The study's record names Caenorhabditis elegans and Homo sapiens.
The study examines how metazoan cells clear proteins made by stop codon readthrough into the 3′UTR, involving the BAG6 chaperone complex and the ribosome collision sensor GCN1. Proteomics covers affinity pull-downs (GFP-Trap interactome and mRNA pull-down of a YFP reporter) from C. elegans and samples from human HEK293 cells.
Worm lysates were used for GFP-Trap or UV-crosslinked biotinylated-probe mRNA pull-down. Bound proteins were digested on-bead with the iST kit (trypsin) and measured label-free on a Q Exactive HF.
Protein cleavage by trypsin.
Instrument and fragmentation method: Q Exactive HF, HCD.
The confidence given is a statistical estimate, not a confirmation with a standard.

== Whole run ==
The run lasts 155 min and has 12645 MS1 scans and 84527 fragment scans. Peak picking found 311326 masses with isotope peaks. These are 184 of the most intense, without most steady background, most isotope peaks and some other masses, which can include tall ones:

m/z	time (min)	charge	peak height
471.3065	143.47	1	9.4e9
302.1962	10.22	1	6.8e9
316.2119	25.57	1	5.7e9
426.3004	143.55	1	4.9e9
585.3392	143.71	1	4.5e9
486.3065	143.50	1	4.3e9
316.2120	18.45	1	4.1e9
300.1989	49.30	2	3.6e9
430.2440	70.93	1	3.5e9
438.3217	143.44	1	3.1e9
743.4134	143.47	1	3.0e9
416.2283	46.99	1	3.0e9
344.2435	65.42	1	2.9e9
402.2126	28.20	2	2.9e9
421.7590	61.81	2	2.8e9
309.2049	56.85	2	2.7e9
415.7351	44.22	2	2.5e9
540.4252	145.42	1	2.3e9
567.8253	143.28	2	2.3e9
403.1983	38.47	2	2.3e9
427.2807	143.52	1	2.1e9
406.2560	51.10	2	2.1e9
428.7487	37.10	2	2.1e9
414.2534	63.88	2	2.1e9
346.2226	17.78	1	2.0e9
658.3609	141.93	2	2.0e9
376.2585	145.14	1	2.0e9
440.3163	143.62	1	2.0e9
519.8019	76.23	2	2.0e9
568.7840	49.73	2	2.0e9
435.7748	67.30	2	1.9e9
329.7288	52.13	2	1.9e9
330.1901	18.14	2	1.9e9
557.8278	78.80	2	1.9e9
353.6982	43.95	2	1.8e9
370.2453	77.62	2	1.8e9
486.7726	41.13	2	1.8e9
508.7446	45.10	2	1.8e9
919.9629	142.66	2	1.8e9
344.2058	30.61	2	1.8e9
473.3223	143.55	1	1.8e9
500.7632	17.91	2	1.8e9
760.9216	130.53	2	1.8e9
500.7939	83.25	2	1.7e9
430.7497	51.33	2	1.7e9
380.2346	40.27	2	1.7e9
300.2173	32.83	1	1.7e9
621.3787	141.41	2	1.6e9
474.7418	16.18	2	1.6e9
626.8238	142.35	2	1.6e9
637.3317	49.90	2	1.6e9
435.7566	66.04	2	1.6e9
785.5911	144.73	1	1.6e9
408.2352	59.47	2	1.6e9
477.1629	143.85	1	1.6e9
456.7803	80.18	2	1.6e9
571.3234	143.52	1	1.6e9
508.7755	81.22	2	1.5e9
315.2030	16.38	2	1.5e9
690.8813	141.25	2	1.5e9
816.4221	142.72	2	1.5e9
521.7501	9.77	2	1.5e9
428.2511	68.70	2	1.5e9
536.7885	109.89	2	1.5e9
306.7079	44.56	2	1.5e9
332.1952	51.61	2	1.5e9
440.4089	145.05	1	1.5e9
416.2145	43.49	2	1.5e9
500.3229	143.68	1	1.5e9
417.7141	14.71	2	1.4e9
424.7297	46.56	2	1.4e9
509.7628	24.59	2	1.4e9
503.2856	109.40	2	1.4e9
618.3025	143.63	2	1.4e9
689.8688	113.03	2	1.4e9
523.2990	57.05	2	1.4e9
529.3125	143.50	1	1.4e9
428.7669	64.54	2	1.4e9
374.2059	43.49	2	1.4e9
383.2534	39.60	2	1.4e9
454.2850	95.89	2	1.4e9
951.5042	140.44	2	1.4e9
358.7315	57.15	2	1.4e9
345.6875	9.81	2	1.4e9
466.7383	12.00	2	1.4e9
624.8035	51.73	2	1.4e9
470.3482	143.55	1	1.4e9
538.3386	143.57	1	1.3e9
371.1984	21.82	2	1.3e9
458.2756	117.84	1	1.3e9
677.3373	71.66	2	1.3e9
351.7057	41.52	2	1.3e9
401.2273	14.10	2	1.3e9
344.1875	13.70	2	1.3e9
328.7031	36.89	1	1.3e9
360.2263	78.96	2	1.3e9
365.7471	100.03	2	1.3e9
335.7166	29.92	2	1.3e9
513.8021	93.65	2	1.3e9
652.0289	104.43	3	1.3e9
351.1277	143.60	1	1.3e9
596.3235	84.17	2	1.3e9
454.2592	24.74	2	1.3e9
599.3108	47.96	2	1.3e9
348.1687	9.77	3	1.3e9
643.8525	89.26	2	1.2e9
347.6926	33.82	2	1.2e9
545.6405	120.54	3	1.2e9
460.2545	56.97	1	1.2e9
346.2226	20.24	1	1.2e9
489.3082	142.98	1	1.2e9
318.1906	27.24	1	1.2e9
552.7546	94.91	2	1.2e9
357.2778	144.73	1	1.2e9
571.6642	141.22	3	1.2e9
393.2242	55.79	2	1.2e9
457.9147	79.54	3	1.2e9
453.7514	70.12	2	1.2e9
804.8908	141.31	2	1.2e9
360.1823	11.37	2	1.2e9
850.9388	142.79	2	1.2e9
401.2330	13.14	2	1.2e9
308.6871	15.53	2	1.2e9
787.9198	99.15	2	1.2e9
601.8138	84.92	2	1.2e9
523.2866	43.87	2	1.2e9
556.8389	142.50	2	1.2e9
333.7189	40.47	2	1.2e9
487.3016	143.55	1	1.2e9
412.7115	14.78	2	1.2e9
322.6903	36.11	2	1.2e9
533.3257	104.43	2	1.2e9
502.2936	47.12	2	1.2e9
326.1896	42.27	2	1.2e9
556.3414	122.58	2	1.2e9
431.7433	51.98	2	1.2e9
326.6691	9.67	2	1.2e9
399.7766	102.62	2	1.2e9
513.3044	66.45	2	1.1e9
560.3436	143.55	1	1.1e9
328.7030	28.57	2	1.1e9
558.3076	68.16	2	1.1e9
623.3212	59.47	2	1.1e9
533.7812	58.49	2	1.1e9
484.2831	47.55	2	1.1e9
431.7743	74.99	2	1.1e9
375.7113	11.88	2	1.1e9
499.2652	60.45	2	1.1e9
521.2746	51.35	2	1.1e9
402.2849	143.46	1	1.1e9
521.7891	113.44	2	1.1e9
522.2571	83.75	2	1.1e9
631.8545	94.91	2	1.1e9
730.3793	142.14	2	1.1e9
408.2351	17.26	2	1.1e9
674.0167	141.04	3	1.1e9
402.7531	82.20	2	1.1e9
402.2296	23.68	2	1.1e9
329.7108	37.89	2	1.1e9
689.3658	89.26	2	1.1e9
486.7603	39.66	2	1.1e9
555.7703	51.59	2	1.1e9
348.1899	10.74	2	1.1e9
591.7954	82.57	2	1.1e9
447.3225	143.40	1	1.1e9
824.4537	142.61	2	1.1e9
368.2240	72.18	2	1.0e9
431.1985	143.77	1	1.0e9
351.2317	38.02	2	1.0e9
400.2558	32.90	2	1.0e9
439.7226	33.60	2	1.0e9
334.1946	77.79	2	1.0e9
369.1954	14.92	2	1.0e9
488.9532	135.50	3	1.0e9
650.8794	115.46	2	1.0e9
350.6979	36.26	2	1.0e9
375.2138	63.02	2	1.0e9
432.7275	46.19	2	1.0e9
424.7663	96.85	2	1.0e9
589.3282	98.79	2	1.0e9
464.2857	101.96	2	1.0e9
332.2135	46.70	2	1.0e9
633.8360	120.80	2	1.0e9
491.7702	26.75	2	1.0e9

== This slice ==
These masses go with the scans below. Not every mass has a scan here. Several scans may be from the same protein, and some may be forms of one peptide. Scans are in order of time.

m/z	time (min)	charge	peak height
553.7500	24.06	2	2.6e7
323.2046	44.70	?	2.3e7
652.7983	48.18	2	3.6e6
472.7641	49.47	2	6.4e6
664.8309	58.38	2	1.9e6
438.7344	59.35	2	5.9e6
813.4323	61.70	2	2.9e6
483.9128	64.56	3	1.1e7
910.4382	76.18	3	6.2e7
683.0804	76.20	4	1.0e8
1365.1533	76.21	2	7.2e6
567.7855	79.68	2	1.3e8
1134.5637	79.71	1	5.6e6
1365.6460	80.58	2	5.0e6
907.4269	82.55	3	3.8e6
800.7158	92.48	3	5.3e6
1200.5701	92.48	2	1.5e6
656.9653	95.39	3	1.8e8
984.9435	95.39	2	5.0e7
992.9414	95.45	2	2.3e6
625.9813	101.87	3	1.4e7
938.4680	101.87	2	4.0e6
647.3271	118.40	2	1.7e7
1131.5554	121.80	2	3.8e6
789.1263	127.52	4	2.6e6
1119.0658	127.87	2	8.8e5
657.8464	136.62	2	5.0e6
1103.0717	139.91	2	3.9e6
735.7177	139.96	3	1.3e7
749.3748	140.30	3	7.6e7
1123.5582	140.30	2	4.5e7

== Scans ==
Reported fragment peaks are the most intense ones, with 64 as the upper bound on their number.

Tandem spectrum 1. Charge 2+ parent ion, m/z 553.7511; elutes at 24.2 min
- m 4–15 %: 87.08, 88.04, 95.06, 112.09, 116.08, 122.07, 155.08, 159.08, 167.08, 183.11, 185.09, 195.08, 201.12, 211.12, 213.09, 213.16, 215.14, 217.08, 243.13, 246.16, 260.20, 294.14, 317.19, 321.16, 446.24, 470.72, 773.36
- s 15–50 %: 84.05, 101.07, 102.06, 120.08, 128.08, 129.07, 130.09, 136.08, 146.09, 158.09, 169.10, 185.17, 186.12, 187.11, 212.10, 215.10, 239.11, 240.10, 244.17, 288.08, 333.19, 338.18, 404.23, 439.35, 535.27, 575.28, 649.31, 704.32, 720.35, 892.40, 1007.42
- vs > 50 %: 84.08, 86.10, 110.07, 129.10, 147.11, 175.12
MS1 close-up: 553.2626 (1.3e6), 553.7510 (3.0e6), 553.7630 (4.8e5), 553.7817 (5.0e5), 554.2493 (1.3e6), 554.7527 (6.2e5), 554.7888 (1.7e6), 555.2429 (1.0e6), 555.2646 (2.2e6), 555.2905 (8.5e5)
Possible peptides:
#1 VDGDANMASAR | almost certain
From: Prostaglandin E synthase 2 (pges-2, Q21925)
Annotated peaks: 175.12 y1, 246.16 y2, 333.19 y3, 404.23 y4, 535.27 y5, 649.31 y6, 720.35 y7, 892.40 y9, 1007.42 y10, 215.10 b2, 158.09 y1-NH3, 187.11 a2, 288.08 internal DGD, 88.04 immonium D, 112.09 immonium R-NH3

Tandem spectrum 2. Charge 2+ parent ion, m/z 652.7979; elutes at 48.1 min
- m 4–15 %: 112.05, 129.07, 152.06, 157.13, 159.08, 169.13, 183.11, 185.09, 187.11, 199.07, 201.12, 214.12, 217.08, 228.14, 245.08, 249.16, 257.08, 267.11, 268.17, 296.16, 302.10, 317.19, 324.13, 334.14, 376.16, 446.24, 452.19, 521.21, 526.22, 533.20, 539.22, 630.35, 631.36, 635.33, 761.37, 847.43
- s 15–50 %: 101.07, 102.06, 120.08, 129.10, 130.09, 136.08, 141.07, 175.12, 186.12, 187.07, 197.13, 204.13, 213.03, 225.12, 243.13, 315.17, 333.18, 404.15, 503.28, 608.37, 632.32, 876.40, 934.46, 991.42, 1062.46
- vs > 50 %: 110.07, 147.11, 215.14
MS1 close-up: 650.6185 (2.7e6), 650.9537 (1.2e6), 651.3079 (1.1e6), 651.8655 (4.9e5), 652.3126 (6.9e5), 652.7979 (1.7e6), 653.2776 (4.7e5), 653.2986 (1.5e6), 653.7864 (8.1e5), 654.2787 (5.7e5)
Possible peptides:
#1 ELADDEEGIEGK | almost certain
From: Calx-beta domain-containing protein (ncx-1, G5EF08)
Annotated peaks: 147.11 y1, 204.13 y2, 333.18 y3, 503.28 y5, 632.32 y6, 761.37 y7, 876.40 y8, 991.42 y9, 1062.46 y10, 243.13 b2, 129.10 y1-H2O, 130.09 y1-NH3, 186.12 y2-H2O, 187.11 y2-NH3, 315.17 y3-H2O, 225.12 b2-H2O, 296.16 b3-H2O, 526.22 b5-H2O, 102.06 a1, 215.14 a2, 302.10 internal ADD

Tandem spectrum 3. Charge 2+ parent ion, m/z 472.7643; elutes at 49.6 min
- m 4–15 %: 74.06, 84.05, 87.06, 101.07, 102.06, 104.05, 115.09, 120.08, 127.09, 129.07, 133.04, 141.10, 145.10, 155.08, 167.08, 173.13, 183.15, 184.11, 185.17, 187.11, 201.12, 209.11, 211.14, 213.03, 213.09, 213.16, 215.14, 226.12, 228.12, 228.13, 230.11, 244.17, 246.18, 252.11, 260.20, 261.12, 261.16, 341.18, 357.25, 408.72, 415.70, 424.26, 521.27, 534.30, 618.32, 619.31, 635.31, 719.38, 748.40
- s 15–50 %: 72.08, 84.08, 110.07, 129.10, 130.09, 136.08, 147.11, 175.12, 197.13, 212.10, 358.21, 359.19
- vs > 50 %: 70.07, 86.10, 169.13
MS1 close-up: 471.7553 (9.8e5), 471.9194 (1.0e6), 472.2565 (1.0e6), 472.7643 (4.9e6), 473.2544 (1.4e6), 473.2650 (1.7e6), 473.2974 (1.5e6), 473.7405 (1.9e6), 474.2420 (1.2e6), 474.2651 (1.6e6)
Possible peptides:
#1 PVLNYPNK | almost certain
From: Prostaglandin E synthase 2 (pges-2, Q21925)
Annotated peaks: 147.11 y1, 261.16 y2, 358.21 y3, 521.27 y4, 635.31 y5, 748.40 y6, 197.13 b2, 424.26 b4, 129.10 y1-H2O, 130.09 y1-NH3, 341.18 y3-NH3, 169.13 a2, 184.11 internal PN-CO, 185.17 internal VL-CO, 212.10 internal PN, 213.16 internal VL, 261.12 internal YP, 70.07 immonium P, 72.08 immonium V, 84.08 immonium K-NH3, 86.10 immonium L/I, 87.06 immonium N, 136.08 immonium Y

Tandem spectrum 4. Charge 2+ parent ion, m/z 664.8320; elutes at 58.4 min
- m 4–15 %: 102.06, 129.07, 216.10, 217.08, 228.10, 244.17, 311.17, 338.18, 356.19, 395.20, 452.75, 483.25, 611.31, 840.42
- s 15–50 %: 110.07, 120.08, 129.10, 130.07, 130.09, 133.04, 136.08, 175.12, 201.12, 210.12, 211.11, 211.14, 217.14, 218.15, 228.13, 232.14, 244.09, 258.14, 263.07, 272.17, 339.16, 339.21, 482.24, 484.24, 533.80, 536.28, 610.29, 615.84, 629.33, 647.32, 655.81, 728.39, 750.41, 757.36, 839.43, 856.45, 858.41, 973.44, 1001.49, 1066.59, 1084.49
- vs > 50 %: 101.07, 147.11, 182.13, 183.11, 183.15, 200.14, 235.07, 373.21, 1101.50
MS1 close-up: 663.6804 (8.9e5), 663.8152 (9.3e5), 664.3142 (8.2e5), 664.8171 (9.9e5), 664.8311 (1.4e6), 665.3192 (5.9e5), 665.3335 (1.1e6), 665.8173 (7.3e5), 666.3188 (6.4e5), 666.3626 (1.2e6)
Possible peptides: unidentified

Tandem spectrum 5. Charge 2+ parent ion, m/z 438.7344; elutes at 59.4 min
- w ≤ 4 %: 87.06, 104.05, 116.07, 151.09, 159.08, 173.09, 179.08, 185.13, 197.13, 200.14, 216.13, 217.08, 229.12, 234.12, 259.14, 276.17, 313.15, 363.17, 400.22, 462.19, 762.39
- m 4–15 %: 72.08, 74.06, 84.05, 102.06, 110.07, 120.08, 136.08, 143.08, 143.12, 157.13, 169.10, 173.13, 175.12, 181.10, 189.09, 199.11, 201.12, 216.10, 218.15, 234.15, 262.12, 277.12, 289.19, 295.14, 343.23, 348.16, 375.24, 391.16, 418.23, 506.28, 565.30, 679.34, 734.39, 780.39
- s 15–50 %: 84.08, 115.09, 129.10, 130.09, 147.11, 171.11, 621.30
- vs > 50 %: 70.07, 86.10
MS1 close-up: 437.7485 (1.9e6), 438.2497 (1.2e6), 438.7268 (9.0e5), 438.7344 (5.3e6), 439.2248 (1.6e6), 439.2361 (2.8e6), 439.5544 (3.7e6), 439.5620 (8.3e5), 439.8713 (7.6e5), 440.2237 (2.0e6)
Possible peptides:
#1 AALDMVTR | almost certain
From: L-xylulose reductase (dhs-21, Q21929)
Annotated peaks: 175.12 y1, 276.17 y2, 375.24 y3, 506.28 y4, 621.30 y5, 734.39 y6, 143.08 b2, 259.14 y2-NH3, 115.09 a2, 72.08 immonium V, 74.06 immonium T, 86.10 immonium L/I, 104.05 immonium M

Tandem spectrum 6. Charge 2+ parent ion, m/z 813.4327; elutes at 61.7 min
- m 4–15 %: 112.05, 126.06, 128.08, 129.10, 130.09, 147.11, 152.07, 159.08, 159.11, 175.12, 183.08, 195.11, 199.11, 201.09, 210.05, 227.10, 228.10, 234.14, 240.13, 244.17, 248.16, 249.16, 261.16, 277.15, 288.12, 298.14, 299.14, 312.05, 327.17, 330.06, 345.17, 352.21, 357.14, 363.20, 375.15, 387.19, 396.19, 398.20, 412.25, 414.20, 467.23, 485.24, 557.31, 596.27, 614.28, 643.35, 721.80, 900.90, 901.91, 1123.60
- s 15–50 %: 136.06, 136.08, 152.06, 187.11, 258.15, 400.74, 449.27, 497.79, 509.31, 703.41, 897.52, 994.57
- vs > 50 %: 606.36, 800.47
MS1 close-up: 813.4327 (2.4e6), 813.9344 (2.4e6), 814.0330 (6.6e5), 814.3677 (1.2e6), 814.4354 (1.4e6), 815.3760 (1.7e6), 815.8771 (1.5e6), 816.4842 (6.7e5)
Possible peptides:
#1 SVASSAEPPPPPPPAPK | almost certain
From: Uncharacterized protein (CELE_F47B3.4, O01553)
Annotated peaks: 147.11 y1, 244.17 y2, 412.25 y4, 509.31 y5, 606.36 y6, 703.41 y7, 800.47 y8, 400.74 y8²⁺, 897.52 y9, 449.27 y9²⁺, 994.57 y10, 497.79 y10²⁺, 187.11 b2, 258.15 b3, 345.17 b4, 129.10 y1-H2O, 130.09 y1-NH3, 240.13 b3-H2O, 327.17 b4-H2O, 414.20 b5-H2O, 485.24 b6-H2O, 614.28 b7-H2O, 159.11 a2, 159.08 internal AS, 183.08 internal AE-H2O, 195.11 internal PP, 199.11 internal EP-CO, 201.09 internal AE, 227.10 internal EP, 288.12 internal SAE, 298.14 internal AEP, 363.20 internal PPPA, 375.15 internal SSAE, 557.31 internal PPPPPA

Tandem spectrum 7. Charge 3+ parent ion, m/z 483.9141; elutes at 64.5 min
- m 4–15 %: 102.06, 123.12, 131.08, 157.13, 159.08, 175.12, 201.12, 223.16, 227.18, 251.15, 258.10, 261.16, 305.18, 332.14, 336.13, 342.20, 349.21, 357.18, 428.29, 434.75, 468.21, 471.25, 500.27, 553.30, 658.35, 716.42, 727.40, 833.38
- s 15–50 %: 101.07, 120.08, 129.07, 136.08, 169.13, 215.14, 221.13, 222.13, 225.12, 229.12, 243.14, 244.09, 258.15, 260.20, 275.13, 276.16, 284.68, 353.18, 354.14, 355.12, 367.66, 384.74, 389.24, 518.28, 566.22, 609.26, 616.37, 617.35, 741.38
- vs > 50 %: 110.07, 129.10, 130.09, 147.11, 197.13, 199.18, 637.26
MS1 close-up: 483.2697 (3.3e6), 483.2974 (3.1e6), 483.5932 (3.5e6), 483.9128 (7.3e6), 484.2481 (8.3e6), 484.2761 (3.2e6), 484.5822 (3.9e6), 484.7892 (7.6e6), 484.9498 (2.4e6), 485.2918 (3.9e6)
Possible peptides:
#1 SEHPDAPVVELEK | almost certain
From: Calx-beta domain-containing protein (ncx-1, G5EF08)
Annotated peaks: 147.11 y1, 276.16 y2, 389.24 y3, 518.28 y4, 617.35 y5, 716.42 y6, 500.27 y9²⁺, 354.14 b3, 566.22 b5, 637.26 b6, 367.66 b7²⁺, 833.38 b8, 129.10 y1-H2O, 130.09 y1-NH3, 258.15 y2-H2O, 336.13 b3-H2O, 609.26 a6, 342.20 internal VEL, 471.25 internal VELE, 102.06 immonium E, 110.07 immonium H

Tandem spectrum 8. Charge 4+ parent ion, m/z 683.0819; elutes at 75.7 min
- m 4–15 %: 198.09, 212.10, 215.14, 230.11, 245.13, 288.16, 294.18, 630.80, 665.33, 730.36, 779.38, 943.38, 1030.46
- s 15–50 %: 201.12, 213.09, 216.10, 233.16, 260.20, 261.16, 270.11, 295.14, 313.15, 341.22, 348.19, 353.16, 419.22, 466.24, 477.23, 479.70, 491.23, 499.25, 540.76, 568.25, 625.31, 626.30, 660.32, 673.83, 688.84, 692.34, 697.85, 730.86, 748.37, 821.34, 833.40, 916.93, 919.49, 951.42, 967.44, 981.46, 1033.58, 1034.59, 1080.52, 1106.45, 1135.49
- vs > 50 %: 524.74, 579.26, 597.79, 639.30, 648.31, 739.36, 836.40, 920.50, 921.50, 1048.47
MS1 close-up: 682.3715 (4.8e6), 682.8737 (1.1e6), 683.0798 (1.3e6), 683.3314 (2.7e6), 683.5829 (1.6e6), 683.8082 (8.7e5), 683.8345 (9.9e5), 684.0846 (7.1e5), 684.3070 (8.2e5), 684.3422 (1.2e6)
Possible peptides:
#1 TNHIGHTGYVNTVTVSPDGSLC[+57.0215]ASGGK | almost certain
From: Small ribosomal subunit protein RACK1 (rack-1, Q21215)
Annotated peaks: 261.16 y3, 348.19 y4, 419.22 y5, 579.26 y6, 692.34 y7, 779.38 y8, 836.40 y9, 951.42 y10, 1048.47 y11, 524.74 y11²⁺, 568.25 y12²⁺, 216.10 b2, 353.16 b3, 466.24 b4, 660.32 b6, 981.46 b9, 491.23 b9²⁺, 1080.52 b10, 540.76 b10²⁺, 597.79 b11²⁺, 648.31 b12²⁺, 697.85 b13²⁺, 748.37 b14²⁺, 499.25 b14³⁺, 1030.46 y11-H2O, 198.09 b2-H2O, 639.30 b12-H2O²⁺, 688.84 b13-H2O²⁺, 739.36 b14-H2O²⁺, 201.12 internal TV, 213.09 internal PD, 270.11 internal PDG, 288.16 internal TVS

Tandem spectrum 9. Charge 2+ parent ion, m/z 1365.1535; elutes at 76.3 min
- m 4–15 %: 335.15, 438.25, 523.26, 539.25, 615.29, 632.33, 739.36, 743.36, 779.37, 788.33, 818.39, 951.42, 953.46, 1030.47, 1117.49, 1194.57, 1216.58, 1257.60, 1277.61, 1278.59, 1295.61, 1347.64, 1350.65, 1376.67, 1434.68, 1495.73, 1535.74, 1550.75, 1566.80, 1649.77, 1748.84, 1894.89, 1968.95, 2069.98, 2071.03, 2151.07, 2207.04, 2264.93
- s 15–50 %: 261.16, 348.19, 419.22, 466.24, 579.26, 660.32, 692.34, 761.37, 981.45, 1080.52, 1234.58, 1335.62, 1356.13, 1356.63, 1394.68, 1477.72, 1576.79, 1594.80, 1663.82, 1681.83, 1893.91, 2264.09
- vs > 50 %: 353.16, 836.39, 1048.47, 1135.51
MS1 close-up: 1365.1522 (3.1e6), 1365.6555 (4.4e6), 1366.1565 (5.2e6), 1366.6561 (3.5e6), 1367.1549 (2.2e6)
The same neutral mass as scan 8, at another charge. Recurring here: that scan's y4, y5, y6, y7, y8, y9, y10 and y11.
Possible peptides:
#1 TNHIGHTGYVNTVTVSPDGSLC[+57.0215]ASGGK | almost certain
From: Small ribosomal subunit protein RACK1 (rack-1, Q21215)
Annotated peaks: 261.16 y3, 348.19 y4, 419.22 y5, 579.26 y6, 692.34 y7, 779.37 y8, 836.39 y9, 951.42 y10, 1048.47 y11, 1135.51 y12, 1234.58 y13, 1335.62 y14, 1434.68 y15, 1535.74 y16, 1649.77 y17, 1748.84 y18, 2069.98 y21, 2207.04 y22, 1257.60 y25²⁺, 353.16 b3, 466.24 b4, 523.26 b5, 660.32 b6, 761.37 b7, 818.39 b8, 981.45 b9, 1080.52 b10, 1194.57 b11, 1295.61 b12, 1394.68 b13, 1495.73 b14, 1594.80 b15, 1681.83 b16, 1893.91 b18, 1030.47 y11-H2O, 1117.49 y12-H2O, 1894.89 y19-NH3, 335.15 b3-H2O, 743.36 b7-H2O, 1277.61 b12-H2O, 1278.59 b12-NH3, 1376.67 b13-H2O, 1477.72 b14-H2O, 739.36 b14-H2O²⁺, 1576.79 b15-H2O, 1663.82 b16-H2O, 438.25 a4, 632.33 a6, 953.46 a9, 1566.80 a15, 1356.63 prec-NH3²⁺

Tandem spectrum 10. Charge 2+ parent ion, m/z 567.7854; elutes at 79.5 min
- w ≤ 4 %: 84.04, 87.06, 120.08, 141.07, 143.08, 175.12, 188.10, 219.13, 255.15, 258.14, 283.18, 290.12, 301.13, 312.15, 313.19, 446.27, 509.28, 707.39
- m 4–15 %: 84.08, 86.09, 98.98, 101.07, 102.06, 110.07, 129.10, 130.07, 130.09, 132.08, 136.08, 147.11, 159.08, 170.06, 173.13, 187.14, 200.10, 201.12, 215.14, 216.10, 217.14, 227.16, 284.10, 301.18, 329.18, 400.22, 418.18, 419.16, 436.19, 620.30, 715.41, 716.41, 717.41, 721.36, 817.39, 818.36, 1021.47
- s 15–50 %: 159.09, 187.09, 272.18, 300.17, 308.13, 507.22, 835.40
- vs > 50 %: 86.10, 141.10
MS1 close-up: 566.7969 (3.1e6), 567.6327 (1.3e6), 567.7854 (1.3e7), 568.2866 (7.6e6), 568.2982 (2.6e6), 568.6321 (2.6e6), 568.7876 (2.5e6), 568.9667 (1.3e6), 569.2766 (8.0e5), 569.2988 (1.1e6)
Possible peptides:
#1 LWNTLAQ[+0.9840]C[+57.0215]K | almost certain
From: Small ribosomal subunit protein RACK1 (rack-1, Q21215)
Annotated peaks: 147.11 y1, 436.19 y3, 507.22 y4, 620.30 y5, 721.36 y6, 835.40 y7, 1021.47 y8, 300.17 b2, 129.10 y1-H2O, 130.09 y1-NH3, 290.12 y2-NH3, 418.18 y3-H2O, 419.16 y3-NH3, 817.39 y7-H2O, 818.36 y7-NH3, 272.18 a2, 187.14 internal TL-CO, 188.10 internal NT-CO, 215.14 internal TL, 216.10 internal NT, 301.13 internal WN, 329.18 internal NTL, 400.22 internal NTLA, 84.08 immonium K-NH3, 86.10 immonium L/I, 87.06 immonium N, 159.09 immonium W

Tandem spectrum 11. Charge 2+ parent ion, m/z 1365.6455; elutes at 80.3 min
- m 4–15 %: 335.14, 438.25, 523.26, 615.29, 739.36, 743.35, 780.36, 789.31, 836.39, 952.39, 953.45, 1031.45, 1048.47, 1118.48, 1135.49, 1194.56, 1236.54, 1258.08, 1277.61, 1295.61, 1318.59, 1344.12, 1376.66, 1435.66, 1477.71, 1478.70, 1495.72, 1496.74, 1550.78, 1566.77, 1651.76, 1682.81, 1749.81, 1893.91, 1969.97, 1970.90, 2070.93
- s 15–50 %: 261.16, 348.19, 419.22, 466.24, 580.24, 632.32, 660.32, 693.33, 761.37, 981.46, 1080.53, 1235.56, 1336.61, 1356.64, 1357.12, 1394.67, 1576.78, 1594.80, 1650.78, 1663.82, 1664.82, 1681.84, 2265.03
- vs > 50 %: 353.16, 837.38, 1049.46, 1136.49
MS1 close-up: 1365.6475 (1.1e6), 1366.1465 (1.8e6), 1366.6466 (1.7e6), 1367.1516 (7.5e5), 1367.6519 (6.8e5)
Possible peptides: not identified

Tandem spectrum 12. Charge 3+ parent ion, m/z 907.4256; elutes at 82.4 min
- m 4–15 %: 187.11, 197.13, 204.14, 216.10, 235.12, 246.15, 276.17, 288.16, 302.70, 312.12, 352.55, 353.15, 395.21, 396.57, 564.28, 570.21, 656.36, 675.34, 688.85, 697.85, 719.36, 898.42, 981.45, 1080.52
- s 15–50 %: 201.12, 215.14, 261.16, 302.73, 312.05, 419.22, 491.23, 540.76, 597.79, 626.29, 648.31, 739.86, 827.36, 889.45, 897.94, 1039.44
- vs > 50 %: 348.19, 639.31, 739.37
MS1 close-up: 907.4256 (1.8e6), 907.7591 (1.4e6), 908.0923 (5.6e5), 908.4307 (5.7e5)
Relative to scan 9, this peptide measures about 9.04 Da lighter. Shared peaks include that scan's b3, b9, b10, y3, y4 and y5. Moved by the same mass: that scan's y6 to 570.21, y9 to 827.36, y11 to 1039.44.
Possible peptides:
#1 TNHIGHTGYVNTVTVSPDGSLC[+47.9847]ASGGK | highly likely
From: Small ribosomal subunit protein RACK1 (rack-1, Q21215)
Annotated peaks: 204.14 y2, 261.16 y3, 348.19 y4, 419.22 y5, 570.21 y6, 827.36 y9, 1039.44 y11, 216.10 b2, 353.15 b3, 981.45 b9, 491.23 b9²⁺, 1080.52 b10, 540.76 b10²⁺, 597.79 b11²⁺, 648.31 b12²⁺, 697.85 b13²⁺, 187.11 y2-NH3, 639.31 b12-H2O²⁺, 688.85 b13-H2O²⁺, 739.37 b14-H2O²⁺, 739.86 b14-NH3²⁺, 201.12 internal TV, 288.16 internal TVS

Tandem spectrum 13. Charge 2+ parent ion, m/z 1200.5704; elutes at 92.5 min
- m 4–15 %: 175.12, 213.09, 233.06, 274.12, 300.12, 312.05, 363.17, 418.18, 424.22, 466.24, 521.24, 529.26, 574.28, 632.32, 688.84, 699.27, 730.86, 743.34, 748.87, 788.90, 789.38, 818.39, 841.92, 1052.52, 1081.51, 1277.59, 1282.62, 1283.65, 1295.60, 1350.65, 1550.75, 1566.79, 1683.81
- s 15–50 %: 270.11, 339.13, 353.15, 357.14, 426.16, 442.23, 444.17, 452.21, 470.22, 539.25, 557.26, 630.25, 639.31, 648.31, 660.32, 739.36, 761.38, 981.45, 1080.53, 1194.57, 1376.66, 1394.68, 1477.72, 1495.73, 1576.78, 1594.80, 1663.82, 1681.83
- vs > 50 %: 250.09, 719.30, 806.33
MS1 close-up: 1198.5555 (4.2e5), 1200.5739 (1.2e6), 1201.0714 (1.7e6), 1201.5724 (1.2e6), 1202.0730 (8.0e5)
Relative to scan 9, the neutral mass is about 329.17 Da lighter. Shared peaks include that scan's b9, b10, b11, b12, b13, b14, b15 and b16. Moved by the same mass: that scan's y6 to 250.09 (y2 here), y7 to 363.17 (y3 here), y11 to 719.30 (y7 here), y12 to 806.33 (y8 here).
Possible peptides:
#1 TNHIGHTGYVNTVTVSPDGSLC[+57.0215]A | almost certain
From: Small ribosomal subunit protein RACK1 (rack-1, Q21215)
Annotated peaks: 250.09 y2, 363.17 y3, 719.30 y7, 806.33 y8, 353.15 b3, 466.24 b4, 660.32 b6, 761.38 b7, 818.39 b8, 981.45 b9, 1080.53 b10, 1194.57 b11, 1295.60 b12, 648.31 b12²⁺, 1394.68 b13, 1495.73 b14, 1594.80 b15, 1681.83 b16, 743.34 b7-H2O, 1277.59 b12-H2O, 639.31 b12-H2O²⁺, 1376.66 b13-H2O, 688.84 b13-H2O²⁺, 1477.72 b14-H2O, 739.36 b14-H2O²⁺, 1576.78 b15-H2O, 788.90 b15-H2O²⁺, 789.38 b15-NH3²⁺, 1663.82 b16-H2O, 632.32 a6, 1052.52 a10, 213.09 internal PD, 270.11 internal PDG, 274.12 internal LC[+57.0215], 300.12 internal SPD, 357.14 internal SPDG, 418.18 internal GSLC[+57.0215], 470.22 internal PDGSL, 630.25 internal PDGSLC[+57.0215]

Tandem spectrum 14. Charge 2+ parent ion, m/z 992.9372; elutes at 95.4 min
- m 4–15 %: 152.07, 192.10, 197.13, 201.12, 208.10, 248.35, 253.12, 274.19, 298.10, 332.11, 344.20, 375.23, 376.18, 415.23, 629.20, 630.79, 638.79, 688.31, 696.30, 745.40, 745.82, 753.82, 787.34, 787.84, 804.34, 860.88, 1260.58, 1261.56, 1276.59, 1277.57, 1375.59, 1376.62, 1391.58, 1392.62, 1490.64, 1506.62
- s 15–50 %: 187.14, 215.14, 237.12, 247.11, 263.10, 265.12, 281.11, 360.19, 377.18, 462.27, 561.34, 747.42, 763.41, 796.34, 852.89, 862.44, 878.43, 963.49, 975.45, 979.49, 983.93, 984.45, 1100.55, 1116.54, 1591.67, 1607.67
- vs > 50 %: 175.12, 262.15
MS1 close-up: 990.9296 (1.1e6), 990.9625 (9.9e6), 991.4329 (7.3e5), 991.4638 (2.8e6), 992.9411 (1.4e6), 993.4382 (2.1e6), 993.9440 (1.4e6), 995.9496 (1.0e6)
Possible peptides:
#1 YTITDDC[+57.0215]HTDW[+15.9949]VSTVR | less likely
#2 YTITDDC[+57.0215]H[+15.9949]TDWVSTVR | less likely
From: Small ribosomal subunit protein RACK1 (rack-1, Q21215), if the peptide is right
Annotated peaks (best match): 175.12 y1, 274.19 y2, 375.23 y3, 462.27 y4, 561.34 y5, 763.41 y6, 878.43 y7, 979.49 y8, 1116.54 y9, 1276.59 y10, 638.79 y10²⁺, 1391.58 y11, 696.30 y11²⁺, 1506.62 y12, 753.82 y12²⁺, 1607.67 y13, 804.34 y13²⁺, 860.88 y14²⁺, 265.12 b2, 745.40 y6-H2O, 247.11 b2-H2O, 360.19 b3-H2O, 237.12 a2, 983.93 prec-H2O²⁺, 187.14 internal TI-CO, 197.13 internal TI-H2O, 201.12 internal TV, 215.14 internal TI, 298.10 internal C[+57.0215]H, 332.11 internal TDD

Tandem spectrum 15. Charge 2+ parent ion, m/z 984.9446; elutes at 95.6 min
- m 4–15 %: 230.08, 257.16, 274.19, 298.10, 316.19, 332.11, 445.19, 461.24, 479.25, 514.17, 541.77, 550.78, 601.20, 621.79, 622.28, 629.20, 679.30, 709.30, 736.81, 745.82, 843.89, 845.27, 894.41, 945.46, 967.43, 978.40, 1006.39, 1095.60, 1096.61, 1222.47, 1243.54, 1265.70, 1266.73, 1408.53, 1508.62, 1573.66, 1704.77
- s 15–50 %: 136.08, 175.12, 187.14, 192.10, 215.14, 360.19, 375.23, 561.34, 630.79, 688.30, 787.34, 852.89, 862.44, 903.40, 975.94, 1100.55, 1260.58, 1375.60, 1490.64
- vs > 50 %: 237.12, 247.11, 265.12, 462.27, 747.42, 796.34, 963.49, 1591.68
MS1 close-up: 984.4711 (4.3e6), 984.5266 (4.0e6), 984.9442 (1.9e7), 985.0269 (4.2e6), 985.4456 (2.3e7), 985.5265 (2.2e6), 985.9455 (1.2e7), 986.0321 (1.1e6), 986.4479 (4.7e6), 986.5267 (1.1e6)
Possible peptides:
#1 YTITDDC[+57.0215]HTDWVSTVR | almost certain
From: Small ribosomal subunit protein RACK1 (rack-1, Q21215)
Annotated peaks: 175.12 y1, 274.19 y2, 375.23 y3, 462.27 y4, 561.34 y5, 747.42 y6, 862.44 y7, 963.49 y8, 1100.55 y9, 550.78 y9²⁺, 1260.58 y10, 630.79 y10²⁺, 1375.60 y11, 688.30 y11²⁺, 1490.64 y12, 745.82 y12²⁺, 1591.68 y13, 796.34 y13²⁺, 1704.77 y14, 852.89 y14²⁺, 903.40 y15²⁺, 265.12 b2, 479.25 b4, 1006.39 b8, 1222.47 b10, 257.16 y2-NH3, 541.77 y9-H2O²⁺, 621.79 y10-H2O²⁺, 622.28 y10-NH3²⁺, 679.30 y11-H2O²⁺, 1573.66 y13-H2O, 787.34 y13-H2O²⁺, 843.89 y14-H2O²⁺, 894.41 y15-H2O²⁺, 247.11 b2-H2O, 360.19 b3-H2O, 461.24 b4-H2O, 237.12 a2, 978.40 a8, 975.94 prec-H2O²⁺, 187.14 internal TI-CO, 215.14 internal TI, 298.10 internal C[+57.0215]H, 316.19 internal TIT, 332.11 internal TDD, 445.19 internal ITDD, 514.17 internal DC[+57.0215]HT, 136.08 immonium Y

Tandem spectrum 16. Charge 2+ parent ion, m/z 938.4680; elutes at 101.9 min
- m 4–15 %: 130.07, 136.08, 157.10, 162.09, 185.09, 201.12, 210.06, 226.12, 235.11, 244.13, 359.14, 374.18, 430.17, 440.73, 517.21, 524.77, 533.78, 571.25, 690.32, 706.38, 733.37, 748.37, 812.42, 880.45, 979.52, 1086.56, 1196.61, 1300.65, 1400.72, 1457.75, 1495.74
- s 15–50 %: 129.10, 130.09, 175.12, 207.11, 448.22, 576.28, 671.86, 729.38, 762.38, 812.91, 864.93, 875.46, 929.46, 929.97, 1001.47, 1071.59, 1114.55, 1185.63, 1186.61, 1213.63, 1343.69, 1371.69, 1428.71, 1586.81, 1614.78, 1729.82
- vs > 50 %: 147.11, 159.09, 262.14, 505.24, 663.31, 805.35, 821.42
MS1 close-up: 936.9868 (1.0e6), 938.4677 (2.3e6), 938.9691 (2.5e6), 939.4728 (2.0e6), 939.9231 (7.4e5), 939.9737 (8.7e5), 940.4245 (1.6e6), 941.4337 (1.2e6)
Possible peptides:
#1 FSPSN[+0.9840]RDPVIVSAGWDK | highly likely
From: Small ribosomal subunit protein RACK1 (rack-1, Q21215)
Annotated peaks: 147.11 y1, 262.14 y2, 448.22 y3, 505.24 y4, 576.28 y5, 663.31 y6, 762.38 y7, 875.46 y8, 1071.59 y10, 1186.61 y11, 671.86 y12²⁺, 1457.75 y13, 729.38 y13²⁺, 821.42 y15²⁺, 864.93 y16²⁺, 235.11 b2, 690.32 b6, 805.35 b7, 1001.47 b9, 1114.55 b10, 1213.63 b11, 1300.65 b12, 1371.69 b13, 1428.71 b14, 1729.82 b16, 129.10 y1-H2O, 130.09 y1-NH3, 244.13 y2-H2O, 812.91 y15-NH3²⁺, 207.11 a2, 1086.56 a10, 1185.63 a11, 1343.69 a13, 1400.72 a14, 929.46 prec-H2O²⁺, 157.10 internal SP-CO, 185.09 internal SP, 359.14 internal GWD, 430.17 internal AGWD, 571.25 internal PSN[+0.9840]RD, 159.09 immonium W

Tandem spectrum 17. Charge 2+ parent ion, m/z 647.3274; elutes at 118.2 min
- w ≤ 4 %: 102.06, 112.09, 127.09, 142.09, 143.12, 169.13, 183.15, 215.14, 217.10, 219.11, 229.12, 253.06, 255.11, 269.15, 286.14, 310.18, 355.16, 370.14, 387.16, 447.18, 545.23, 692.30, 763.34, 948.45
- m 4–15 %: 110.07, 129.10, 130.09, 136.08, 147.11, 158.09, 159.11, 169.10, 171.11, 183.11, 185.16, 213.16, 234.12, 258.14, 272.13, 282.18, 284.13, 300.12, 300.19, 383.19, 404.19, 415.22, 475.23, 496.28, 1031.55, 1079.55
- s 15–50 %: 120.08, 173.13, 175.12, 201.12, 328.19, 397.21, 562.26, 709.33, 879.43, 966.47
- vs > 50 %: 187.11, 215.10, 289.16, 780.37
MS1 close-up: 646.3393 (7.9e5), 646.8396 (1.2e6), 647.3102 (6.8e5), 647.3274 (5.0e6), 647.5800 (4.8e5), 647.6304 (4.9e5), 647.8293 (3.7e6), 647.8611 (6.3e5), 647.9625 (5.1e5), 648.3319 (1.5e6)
Possible peptides:
#1 DVLSVAFSADNR | almost certain
From: Small ribosomal subunit protein RACK1 (rack-1, Q21215)
Annotated peaks: 175.12 y1, 289.16 y2, 404.19 y3, 475.23 y4, 562.26 y5, 709.33 y6, 780.37 y7, 879.43 y8, 966.47 y9, 1079.55 y10, 215.10 b2, 328.19 b3, 415.22 b4, 158.09 y1-NH3, 272.13 y2-NH3, 387.16 y3-NH3, 545.23 y5-NH3, 692.30 y6-NH3, 763.34 y7-NH3, 948.45 y9-H2O, 310.18 b3-H2O, 397.21 b4-H2O, 496.28 b5-H2O, 187.11 a2, 300.19 a3, 143.12 internal VA-CO, 171.11 internal VA, 173.13 internal LS-CO, 183.11 internal LS-H2O, 185.16 internal VL-CO, 201.12 internal LS, 213.16 internal VL, 219.11 internal AF, 258.14 internal SVA, 112.09 immonium R-NH3, 120.08 immonium F

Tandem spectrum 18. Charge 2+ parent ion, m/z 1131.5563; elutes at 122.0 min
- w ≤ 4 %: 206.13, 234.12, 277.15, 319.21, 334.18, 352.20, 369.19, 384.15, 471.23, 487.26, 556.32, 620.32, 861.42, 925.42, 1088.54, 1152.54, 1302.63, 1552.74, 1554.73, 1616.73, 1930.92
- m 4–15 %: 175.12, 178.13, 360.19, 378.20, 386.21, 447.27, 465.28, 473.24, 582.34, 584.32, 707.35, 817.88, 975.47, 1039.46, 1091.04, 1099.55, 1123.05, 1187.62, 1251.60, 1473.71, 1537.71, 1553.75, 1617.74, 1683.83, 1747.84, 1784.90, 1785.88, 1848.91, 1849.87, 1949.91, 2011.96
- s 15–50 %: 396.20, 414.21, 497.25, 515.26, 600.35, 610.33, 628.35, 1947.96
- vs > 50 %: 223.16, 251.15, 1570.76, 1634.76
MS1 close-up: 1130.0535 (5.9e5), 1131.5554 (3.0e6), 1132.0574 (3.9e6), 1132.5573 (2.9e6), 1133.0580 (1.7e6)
Possible peptides:
#1 HLYTLPGNDVINAM[+15.9949]SFSPNR | almost certain
From: Small ribosomal subunit protein RACK1 (rack-1, Q21215)
Annotated peaks: 175.12 y1, 386.21 y3, 473.24 y4, 620.32 y5, 707.35 y6, 925.42 y8, 1039.46 y9, 1152.54 y10, 1251.60 y11, 1537.71 y14, 1634.76 y15, 817.88 y15²⁺, 1747.84 y16, 1848.91 y17, 2011.96 y18, 251.15 b2, 414.21 b3, 515.26 b4, 628.35 b5, 369.19 y3-NH3, 861.42 y8-CH4SO, 975.47 y9-CH4SO, 1187.62 y11-CH4SO, 1473.71 y14-CH4SO, 1570.76 y15-CH4SO, 1616.73 y15-H2O, 1617.74 y15-NH3, 1784.90 y17-CH4SO, 1947.96 y18-CH4SO, 396.20 b3-H2O, 497.25 b4-H2O, 610.33 b5-H2O, 223.16 a2, 487.26 a4, 600.35 a5, 1099.55 prec-CH4SO²⁺, 1123.05 prec-NH3²⁺, 277.15 internal LY, 360.19 internal LYT-H2O, 378.20 internal LYT, 384.15 internal PGND

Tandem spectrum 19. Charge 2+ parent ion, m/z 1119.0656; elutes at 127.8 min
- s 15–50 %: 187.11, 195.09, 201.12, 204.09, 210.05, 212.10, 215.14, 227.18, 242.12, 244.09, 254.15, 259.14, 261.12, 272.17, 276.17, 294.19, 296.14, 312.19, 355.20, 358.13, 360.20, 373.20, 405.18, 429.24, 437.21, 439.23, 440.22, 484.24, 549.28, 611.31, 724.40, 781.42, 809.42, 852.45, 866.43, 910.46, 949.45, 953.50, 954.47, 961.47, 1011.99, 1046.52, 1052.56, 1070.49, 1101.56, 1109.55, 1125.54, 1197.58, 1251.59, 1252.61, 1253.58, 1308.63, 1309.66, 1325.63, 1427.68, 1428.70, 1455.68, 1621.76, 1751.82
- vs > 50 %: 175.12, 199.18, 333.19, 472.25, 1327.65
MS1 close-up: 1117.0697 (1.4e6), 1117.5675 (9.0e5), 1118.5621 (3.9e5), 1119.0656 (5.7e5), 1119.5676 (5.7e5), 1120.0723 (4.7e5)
Possible peptides:
#1 LTGTLEGHTGW[+31.9898]VTQIATYTR | highly likely
From: Small ribosomal subunit protein RACK1 (rack-1, Q21215)
Annotated peaks: 175.12 y1, 276.17 y2, 439.23 y3, 611.31 y5, 724.40 y6, 852.45 y7, 953.50 y8, 1052.56 y9, 1327.65 y11, 1428.70 y12, 1751.82 y15, 1011.99 y18²⁺, 215.14 b2, 272.17 b3, 373.20 b4, 809.42 b8, 910.46 b9, 484.24 b10²⁺, 259.14 y2-NH3, 1252.61 y10-H2O, 1309.66 y11-H2O, 254.15 b3-H2O, 355.20 b4-H2O, 781.42 a8, 195.09 internal GH, 201.12 internal VT, 296.14 internal GHT, 437.21 internal LEGH

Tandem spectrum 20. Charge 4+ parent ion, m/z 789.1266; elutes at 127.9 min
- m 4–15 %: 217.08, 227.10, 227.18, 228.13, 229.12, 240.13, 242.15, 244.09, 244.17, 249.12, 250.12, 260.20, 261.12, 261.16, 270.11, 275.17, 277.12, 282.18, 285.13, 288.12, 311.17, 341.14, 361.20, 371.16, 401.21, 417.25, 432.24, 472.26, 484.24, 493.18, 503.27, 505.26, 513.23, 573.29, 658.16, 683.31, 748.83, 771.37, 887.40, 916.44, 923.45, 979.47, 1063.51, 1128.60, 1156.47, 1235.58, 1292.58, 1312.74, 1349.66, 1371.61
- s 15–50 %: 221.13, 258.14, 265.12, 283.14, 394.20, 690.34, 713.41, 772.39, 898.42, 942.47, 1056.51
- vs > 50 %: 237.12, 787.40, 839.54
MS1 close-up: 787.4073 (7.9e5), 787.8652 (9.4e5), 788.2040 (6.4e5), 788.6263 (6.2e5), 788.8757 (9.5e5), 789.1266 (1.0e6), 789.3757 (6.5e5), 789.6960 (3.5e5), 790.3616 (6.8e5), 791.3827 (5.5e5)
Possible peptides:
#1 TIADTAQAESDFVHTEGTITFEPGQTEQK as its M+2 isotope | highly likely
From: Calx-beta domain-containing protein (ncx-1, G5EF08)
Annotated peaks: 275.17 y2, 505.26 y4, 690.34 y6, 787.40 y7, 394.20 y7²⁺, 916.44 y8, 1063.51 y9, 401.21 b4, 573.29 b6, 772.39 b8, 887.40 b17²⁺, 258.14 y2-NH3, 898.42 y8-H2O, 942.47 y17-H2O²⁺, 484.24 b5-H2O, 270.11 internal ADT-H2O, 283.14 internal PGQ, 288.12 internal ADT, 513.23 internal PGQTE

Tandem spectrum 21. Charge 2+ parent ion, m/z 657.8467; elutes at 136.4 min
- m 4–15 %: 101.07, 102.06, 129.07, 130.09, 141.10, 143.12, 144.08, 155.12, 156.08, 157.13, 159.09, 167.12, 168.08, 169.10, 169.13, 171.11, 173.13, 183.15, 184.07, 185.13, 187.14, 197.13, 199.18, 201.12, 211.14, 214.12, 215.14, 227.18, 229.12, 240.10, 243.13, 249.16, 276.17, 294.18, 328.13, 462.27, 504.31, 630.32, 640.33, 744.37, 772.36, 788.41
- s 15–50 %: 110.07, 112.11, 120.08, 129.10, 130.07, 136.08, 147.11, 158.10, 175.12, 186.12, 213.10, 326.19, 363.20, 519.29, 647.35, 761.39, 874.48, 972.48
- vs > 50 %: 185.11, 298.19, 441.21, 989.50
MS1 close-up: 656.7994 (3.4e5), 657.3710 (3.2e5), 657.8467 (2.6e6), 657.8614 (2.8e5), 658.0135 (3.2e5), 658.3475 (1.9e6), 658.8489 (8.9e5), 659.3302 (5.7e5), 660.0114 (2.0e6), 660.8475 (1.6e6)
Possible peptides:
#1 [+26.0157]-LWDLNQGVSTR | highly likely
From: Small ribosomal subunit protein RACK1 (rack-1, Q21215)
Annotated peaks: 175.12 y1, 276.17 y2, 363.20 y3, 462.27 y4, 519.29 y5, 647.35 y6, 761.39 y7, 874.48 y8, 989.50 y9, 326.19 b2, 441.21 b3, 630.32 y6-NH3, 744.37 y7-NH3, 972.48 y9-NH3, 112.11 a1, 298.19 a2, 201.12 internal DL-CO, 229.12 internal DL, 101.07 immonium Q, 159.09 immonium W

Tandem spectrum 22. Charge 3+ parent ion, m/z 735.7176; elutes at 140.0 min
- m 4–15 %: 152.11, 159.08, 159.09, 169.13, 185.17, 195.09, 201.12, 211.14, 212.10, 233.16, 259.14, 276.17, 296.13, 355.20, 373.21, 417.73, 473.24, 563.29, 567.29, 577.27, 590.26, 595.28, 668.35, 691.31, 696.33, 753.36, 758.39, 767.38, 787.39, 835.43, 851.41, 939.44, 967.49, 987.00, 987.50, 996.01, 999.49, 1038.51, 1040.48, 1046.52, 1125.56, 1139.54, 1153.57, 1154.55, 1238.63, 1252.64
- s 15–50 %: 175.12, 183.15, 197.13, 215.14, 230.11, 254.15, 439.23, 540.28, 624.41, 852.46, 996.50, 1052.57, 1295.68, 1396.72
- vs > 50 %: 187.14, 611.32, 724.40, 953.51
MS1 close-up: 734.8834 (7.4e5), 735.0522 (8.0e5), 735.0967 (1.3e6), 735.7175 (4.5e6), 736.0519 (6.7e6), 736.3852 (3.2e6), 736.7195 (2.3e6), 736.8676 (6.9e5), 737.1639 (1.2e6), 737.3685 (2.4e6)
Compared with scan 19, the neutral mass is about 31.99 Da lighter. Recurring here: scan 19's y1, y2, y3, y5, y6, y7, y8 and y9. Moved by the same mass, divided by the ion's charge: scan 19's y11 to 1295.68, y12 to 1396.72, y18²⁺ to 996.01.
Possible peptides:
#1 LTGTLEGHTGWVTQIATYTR | almost certain
From: Small ribosomal subunit protein RACK1 (rack-1, Q21215)
Annotated peaks: 175.12 y1, 276.17 y2, 439.23 y3, 540.28 y4, 611.32 y5, 724.40 y6, 852.46 y7, 953.51 y8, 1052.57 y9, 1295.68 y11, 1396.72 y12, 996.01 y18²⁺, 1046.52 y19²⁺, 215.14 b2, 373.21 b4, 967.49 b10, 1153.57 b11, 1252.64 b12, 259.14 y2-NH3, 835.43 y7-NH3, 417.73 y7-H2O²⁺, 758.39 y13-H2O²⁺, 787.39 y14-NH3²⁺, 851.41 y15-H2O²⁺, 987.00 y18-H2O²⁺, 987.50 y18-NH3²⁺, 197.13 b2-H2O, 254.15 b3-H2O, 355.20 b4-H2O, 187.14 a2, 159.08 internal TG, 201.12 internal VT, 212.10 internal TQ-H2O, 230.11 internal TQ, 296.13 internal GHT, 159.09 immonium W

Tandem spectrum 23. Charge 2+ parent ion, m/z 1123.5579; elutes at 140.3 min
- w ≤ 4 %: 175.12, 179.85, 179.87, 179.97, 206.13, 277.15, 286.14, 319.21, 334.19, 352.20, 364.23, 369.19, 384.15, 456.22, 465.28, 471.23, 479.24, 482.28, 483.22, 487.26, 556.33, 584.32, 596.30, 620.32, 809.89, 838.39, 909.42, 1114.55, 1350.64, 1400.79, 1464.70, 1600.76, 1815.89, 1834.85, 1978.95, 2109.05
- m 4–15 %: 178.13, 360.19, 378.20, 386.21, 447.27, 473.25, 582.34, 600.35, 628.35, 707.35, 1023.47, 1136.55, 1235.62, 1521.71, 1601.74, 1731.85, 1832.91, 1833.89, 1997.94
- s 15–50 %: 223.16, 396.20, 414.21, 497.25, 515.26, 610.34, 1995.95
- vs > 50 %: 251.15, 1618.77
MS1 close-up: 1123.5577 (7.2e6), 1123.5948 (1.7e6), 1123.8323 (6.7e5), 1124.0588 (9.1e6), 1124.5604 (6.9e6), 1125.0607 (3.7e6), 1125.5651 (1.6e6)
Relative to scan 18, the neutral mass is about 16.00 Da lighter. Shared peaks include scan 18's b3, b4, b5, y1, y3, y4, y5 and y6. Shifted by that mass: that scan's y8 to 909.42, y9 to 1023.47, y10 to 1136.55, y11 to 1235.62, y14 to 1521.71.
Possible peptides:
#1 HLYTLPGNDVINAMSFSPNR | almost certain
From: Small ribosomal subunit protein RACK1 (rack-1, Q21215)
Annotated peaks: 175.12 y1, 386.21 y3, 473.25 y4, 620.32 y5, 707.35 y6, 838.39 y7, 909.42 y8, 1023.47 y9, 1136.55 y10, 1235.62 y11, 1350.64 y12, 1464.70 y13, 1521.71 y14, 1618.77 y15, 809.89 y15²⁺, 1731.85 y16, 1832.91 y17, 1995.95 y18, 2109.05 y19, 251.15 b2, 414.21 b3, 515.26 b4, 628.35 b5, 369.19 y3-NH3, 456.22 y4-NH3, 1600.76 y15-H2O, 1601.74 y15-NH3, 1978.95 y18-NH3, 396.20 b3-H2O, 497.25 b4-H2O, 610.34 b5-H2O, 223.16 a2, 487.26 a4, 600.35 a5, 1114.55 prec-H2O²⁺, 277.15 internal LY, 360.19 internal LYT-H2O, 378.20 internal LYT, 384.15 internal PGND, 596.30 internal PGNDVI

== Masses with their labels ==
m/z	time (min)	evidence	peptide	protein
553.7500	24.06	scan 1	VDGDANMASAR	pges-2
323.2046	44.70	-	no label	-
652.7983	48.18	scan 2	ELADDEEGIEGK	ncx-1
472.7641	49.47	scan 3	PVLNYPNK	pges-2
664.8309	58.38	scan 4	no label	-
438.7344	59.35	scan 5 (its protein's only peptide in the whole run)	AALDMVTR	dhs-21 (rests on one peptide)
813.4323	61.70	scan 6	SVASSAEPPPPPPPAPK	Uncharacterized protein (O01553)
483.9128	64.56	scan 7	SEHPDAPVVELEK	ncx-1
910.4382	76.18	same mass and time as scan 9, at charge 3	TNHIGHTGYVNTVTVSPDGSLC[+57.0215]ASGGK	rack-1
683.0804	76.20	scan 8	TNHIGHTGYVNTVTVSPDGSLC[+57.0215]ASGGK	rack-1
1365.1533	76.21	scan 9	TNHIGHTGYVNTVTVSPDGSLC[+57.0215]ASGGK	rack-1
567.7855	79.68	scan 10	LWNTLAQ[+0.9840]C[+57.0215]K	rack-1
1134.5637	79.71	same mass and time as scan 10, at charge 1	LWNTLAQ[+0.9840]C[+57.0215]K	rack-1
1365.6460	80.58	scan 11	no label	-
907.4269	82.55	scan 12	TNHIGHTGYVNTVTVSPDGSLC[+47.9847]ASGGK	rack-1
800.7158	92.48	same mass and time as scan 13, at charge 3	TNHIGHTGYVNTVTVSPDGSLC[+57.0215]A	rack-1
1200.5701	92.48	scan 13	TNHIGHTGYVNTVTVSPDGSLC[+57.0215]A	rack-1
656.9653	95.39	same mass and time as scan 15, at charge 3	YTITDDC[+57.0215]HTDWVSTVR	rack-1
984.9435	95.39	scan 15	YTITDDC[+57.0215]HTDWVSTVR	rack-1
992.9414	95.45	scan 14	YTITDDC[+57.0215]HTDW[+15.9949]VSTVR (only a guess)	rack-1, if the peptide is right
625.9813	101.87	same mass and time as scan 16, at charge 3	FSPSN[+0.9840]RDPVIVSAGWDK	rack-1
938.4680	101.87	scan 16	FSPSN[+0.9840]RDPVIVSAGWDK	rack-1
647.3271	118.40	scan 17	DVLSVAFSADNR	rack-1
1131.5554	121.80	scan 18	HLYTLPGNDVINAM[+15.9949]SFSPNR	rack-1
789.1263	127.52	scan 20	TIADTAQAESDFVHTEGTITFEPGQTEQK as its M+2 isotope	ncx-1
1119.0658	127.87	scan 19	LTGTLEGHTGW[+31.9898]VTQIATYTR	rack-1
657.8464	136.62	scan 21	[+26.0157]-LWDLNQGVSTR	rack-1
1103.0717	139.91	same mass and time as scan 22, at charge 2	LTGTLEGHTGWVTQIATYTR	rack-1
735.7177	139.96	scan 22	LTGTLEGHTGWVTQIATYTR	rack-1
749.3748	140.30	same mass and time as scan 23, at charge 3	HLYTLPGNDVINAMSFSPNR	rack-1
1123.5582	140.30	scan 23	HLYTLPGNDVINAMSFSPNR	rack-1

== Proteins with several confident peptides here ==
- Scans 1 and 3: 2 peptides of Prostaglandin E synthase 2 (pges-2, Q21925). These scans cover residues 163-170 and 178-188 of its 347 residues.
- Scans 2, 7 and 20: 3 peptides of Calx-beta domain-containing protein (ncx-1, G5EF08). These scans cover residues 324-336, 428-456 and 607-618 of its 880 residues.
- Scans 8, 9, 10, 12, 13, 15, 16, 17, 18, 19, 21, 22 and 23: 9 peptides of Small ribosomal subunit protein RACK1 (rack-1, Q21215). These scans cover residues 8-27, 95-105, 113-124, 137-178, 192-218 and 232-251 of its 325 residues. Scan 14 may belong here too.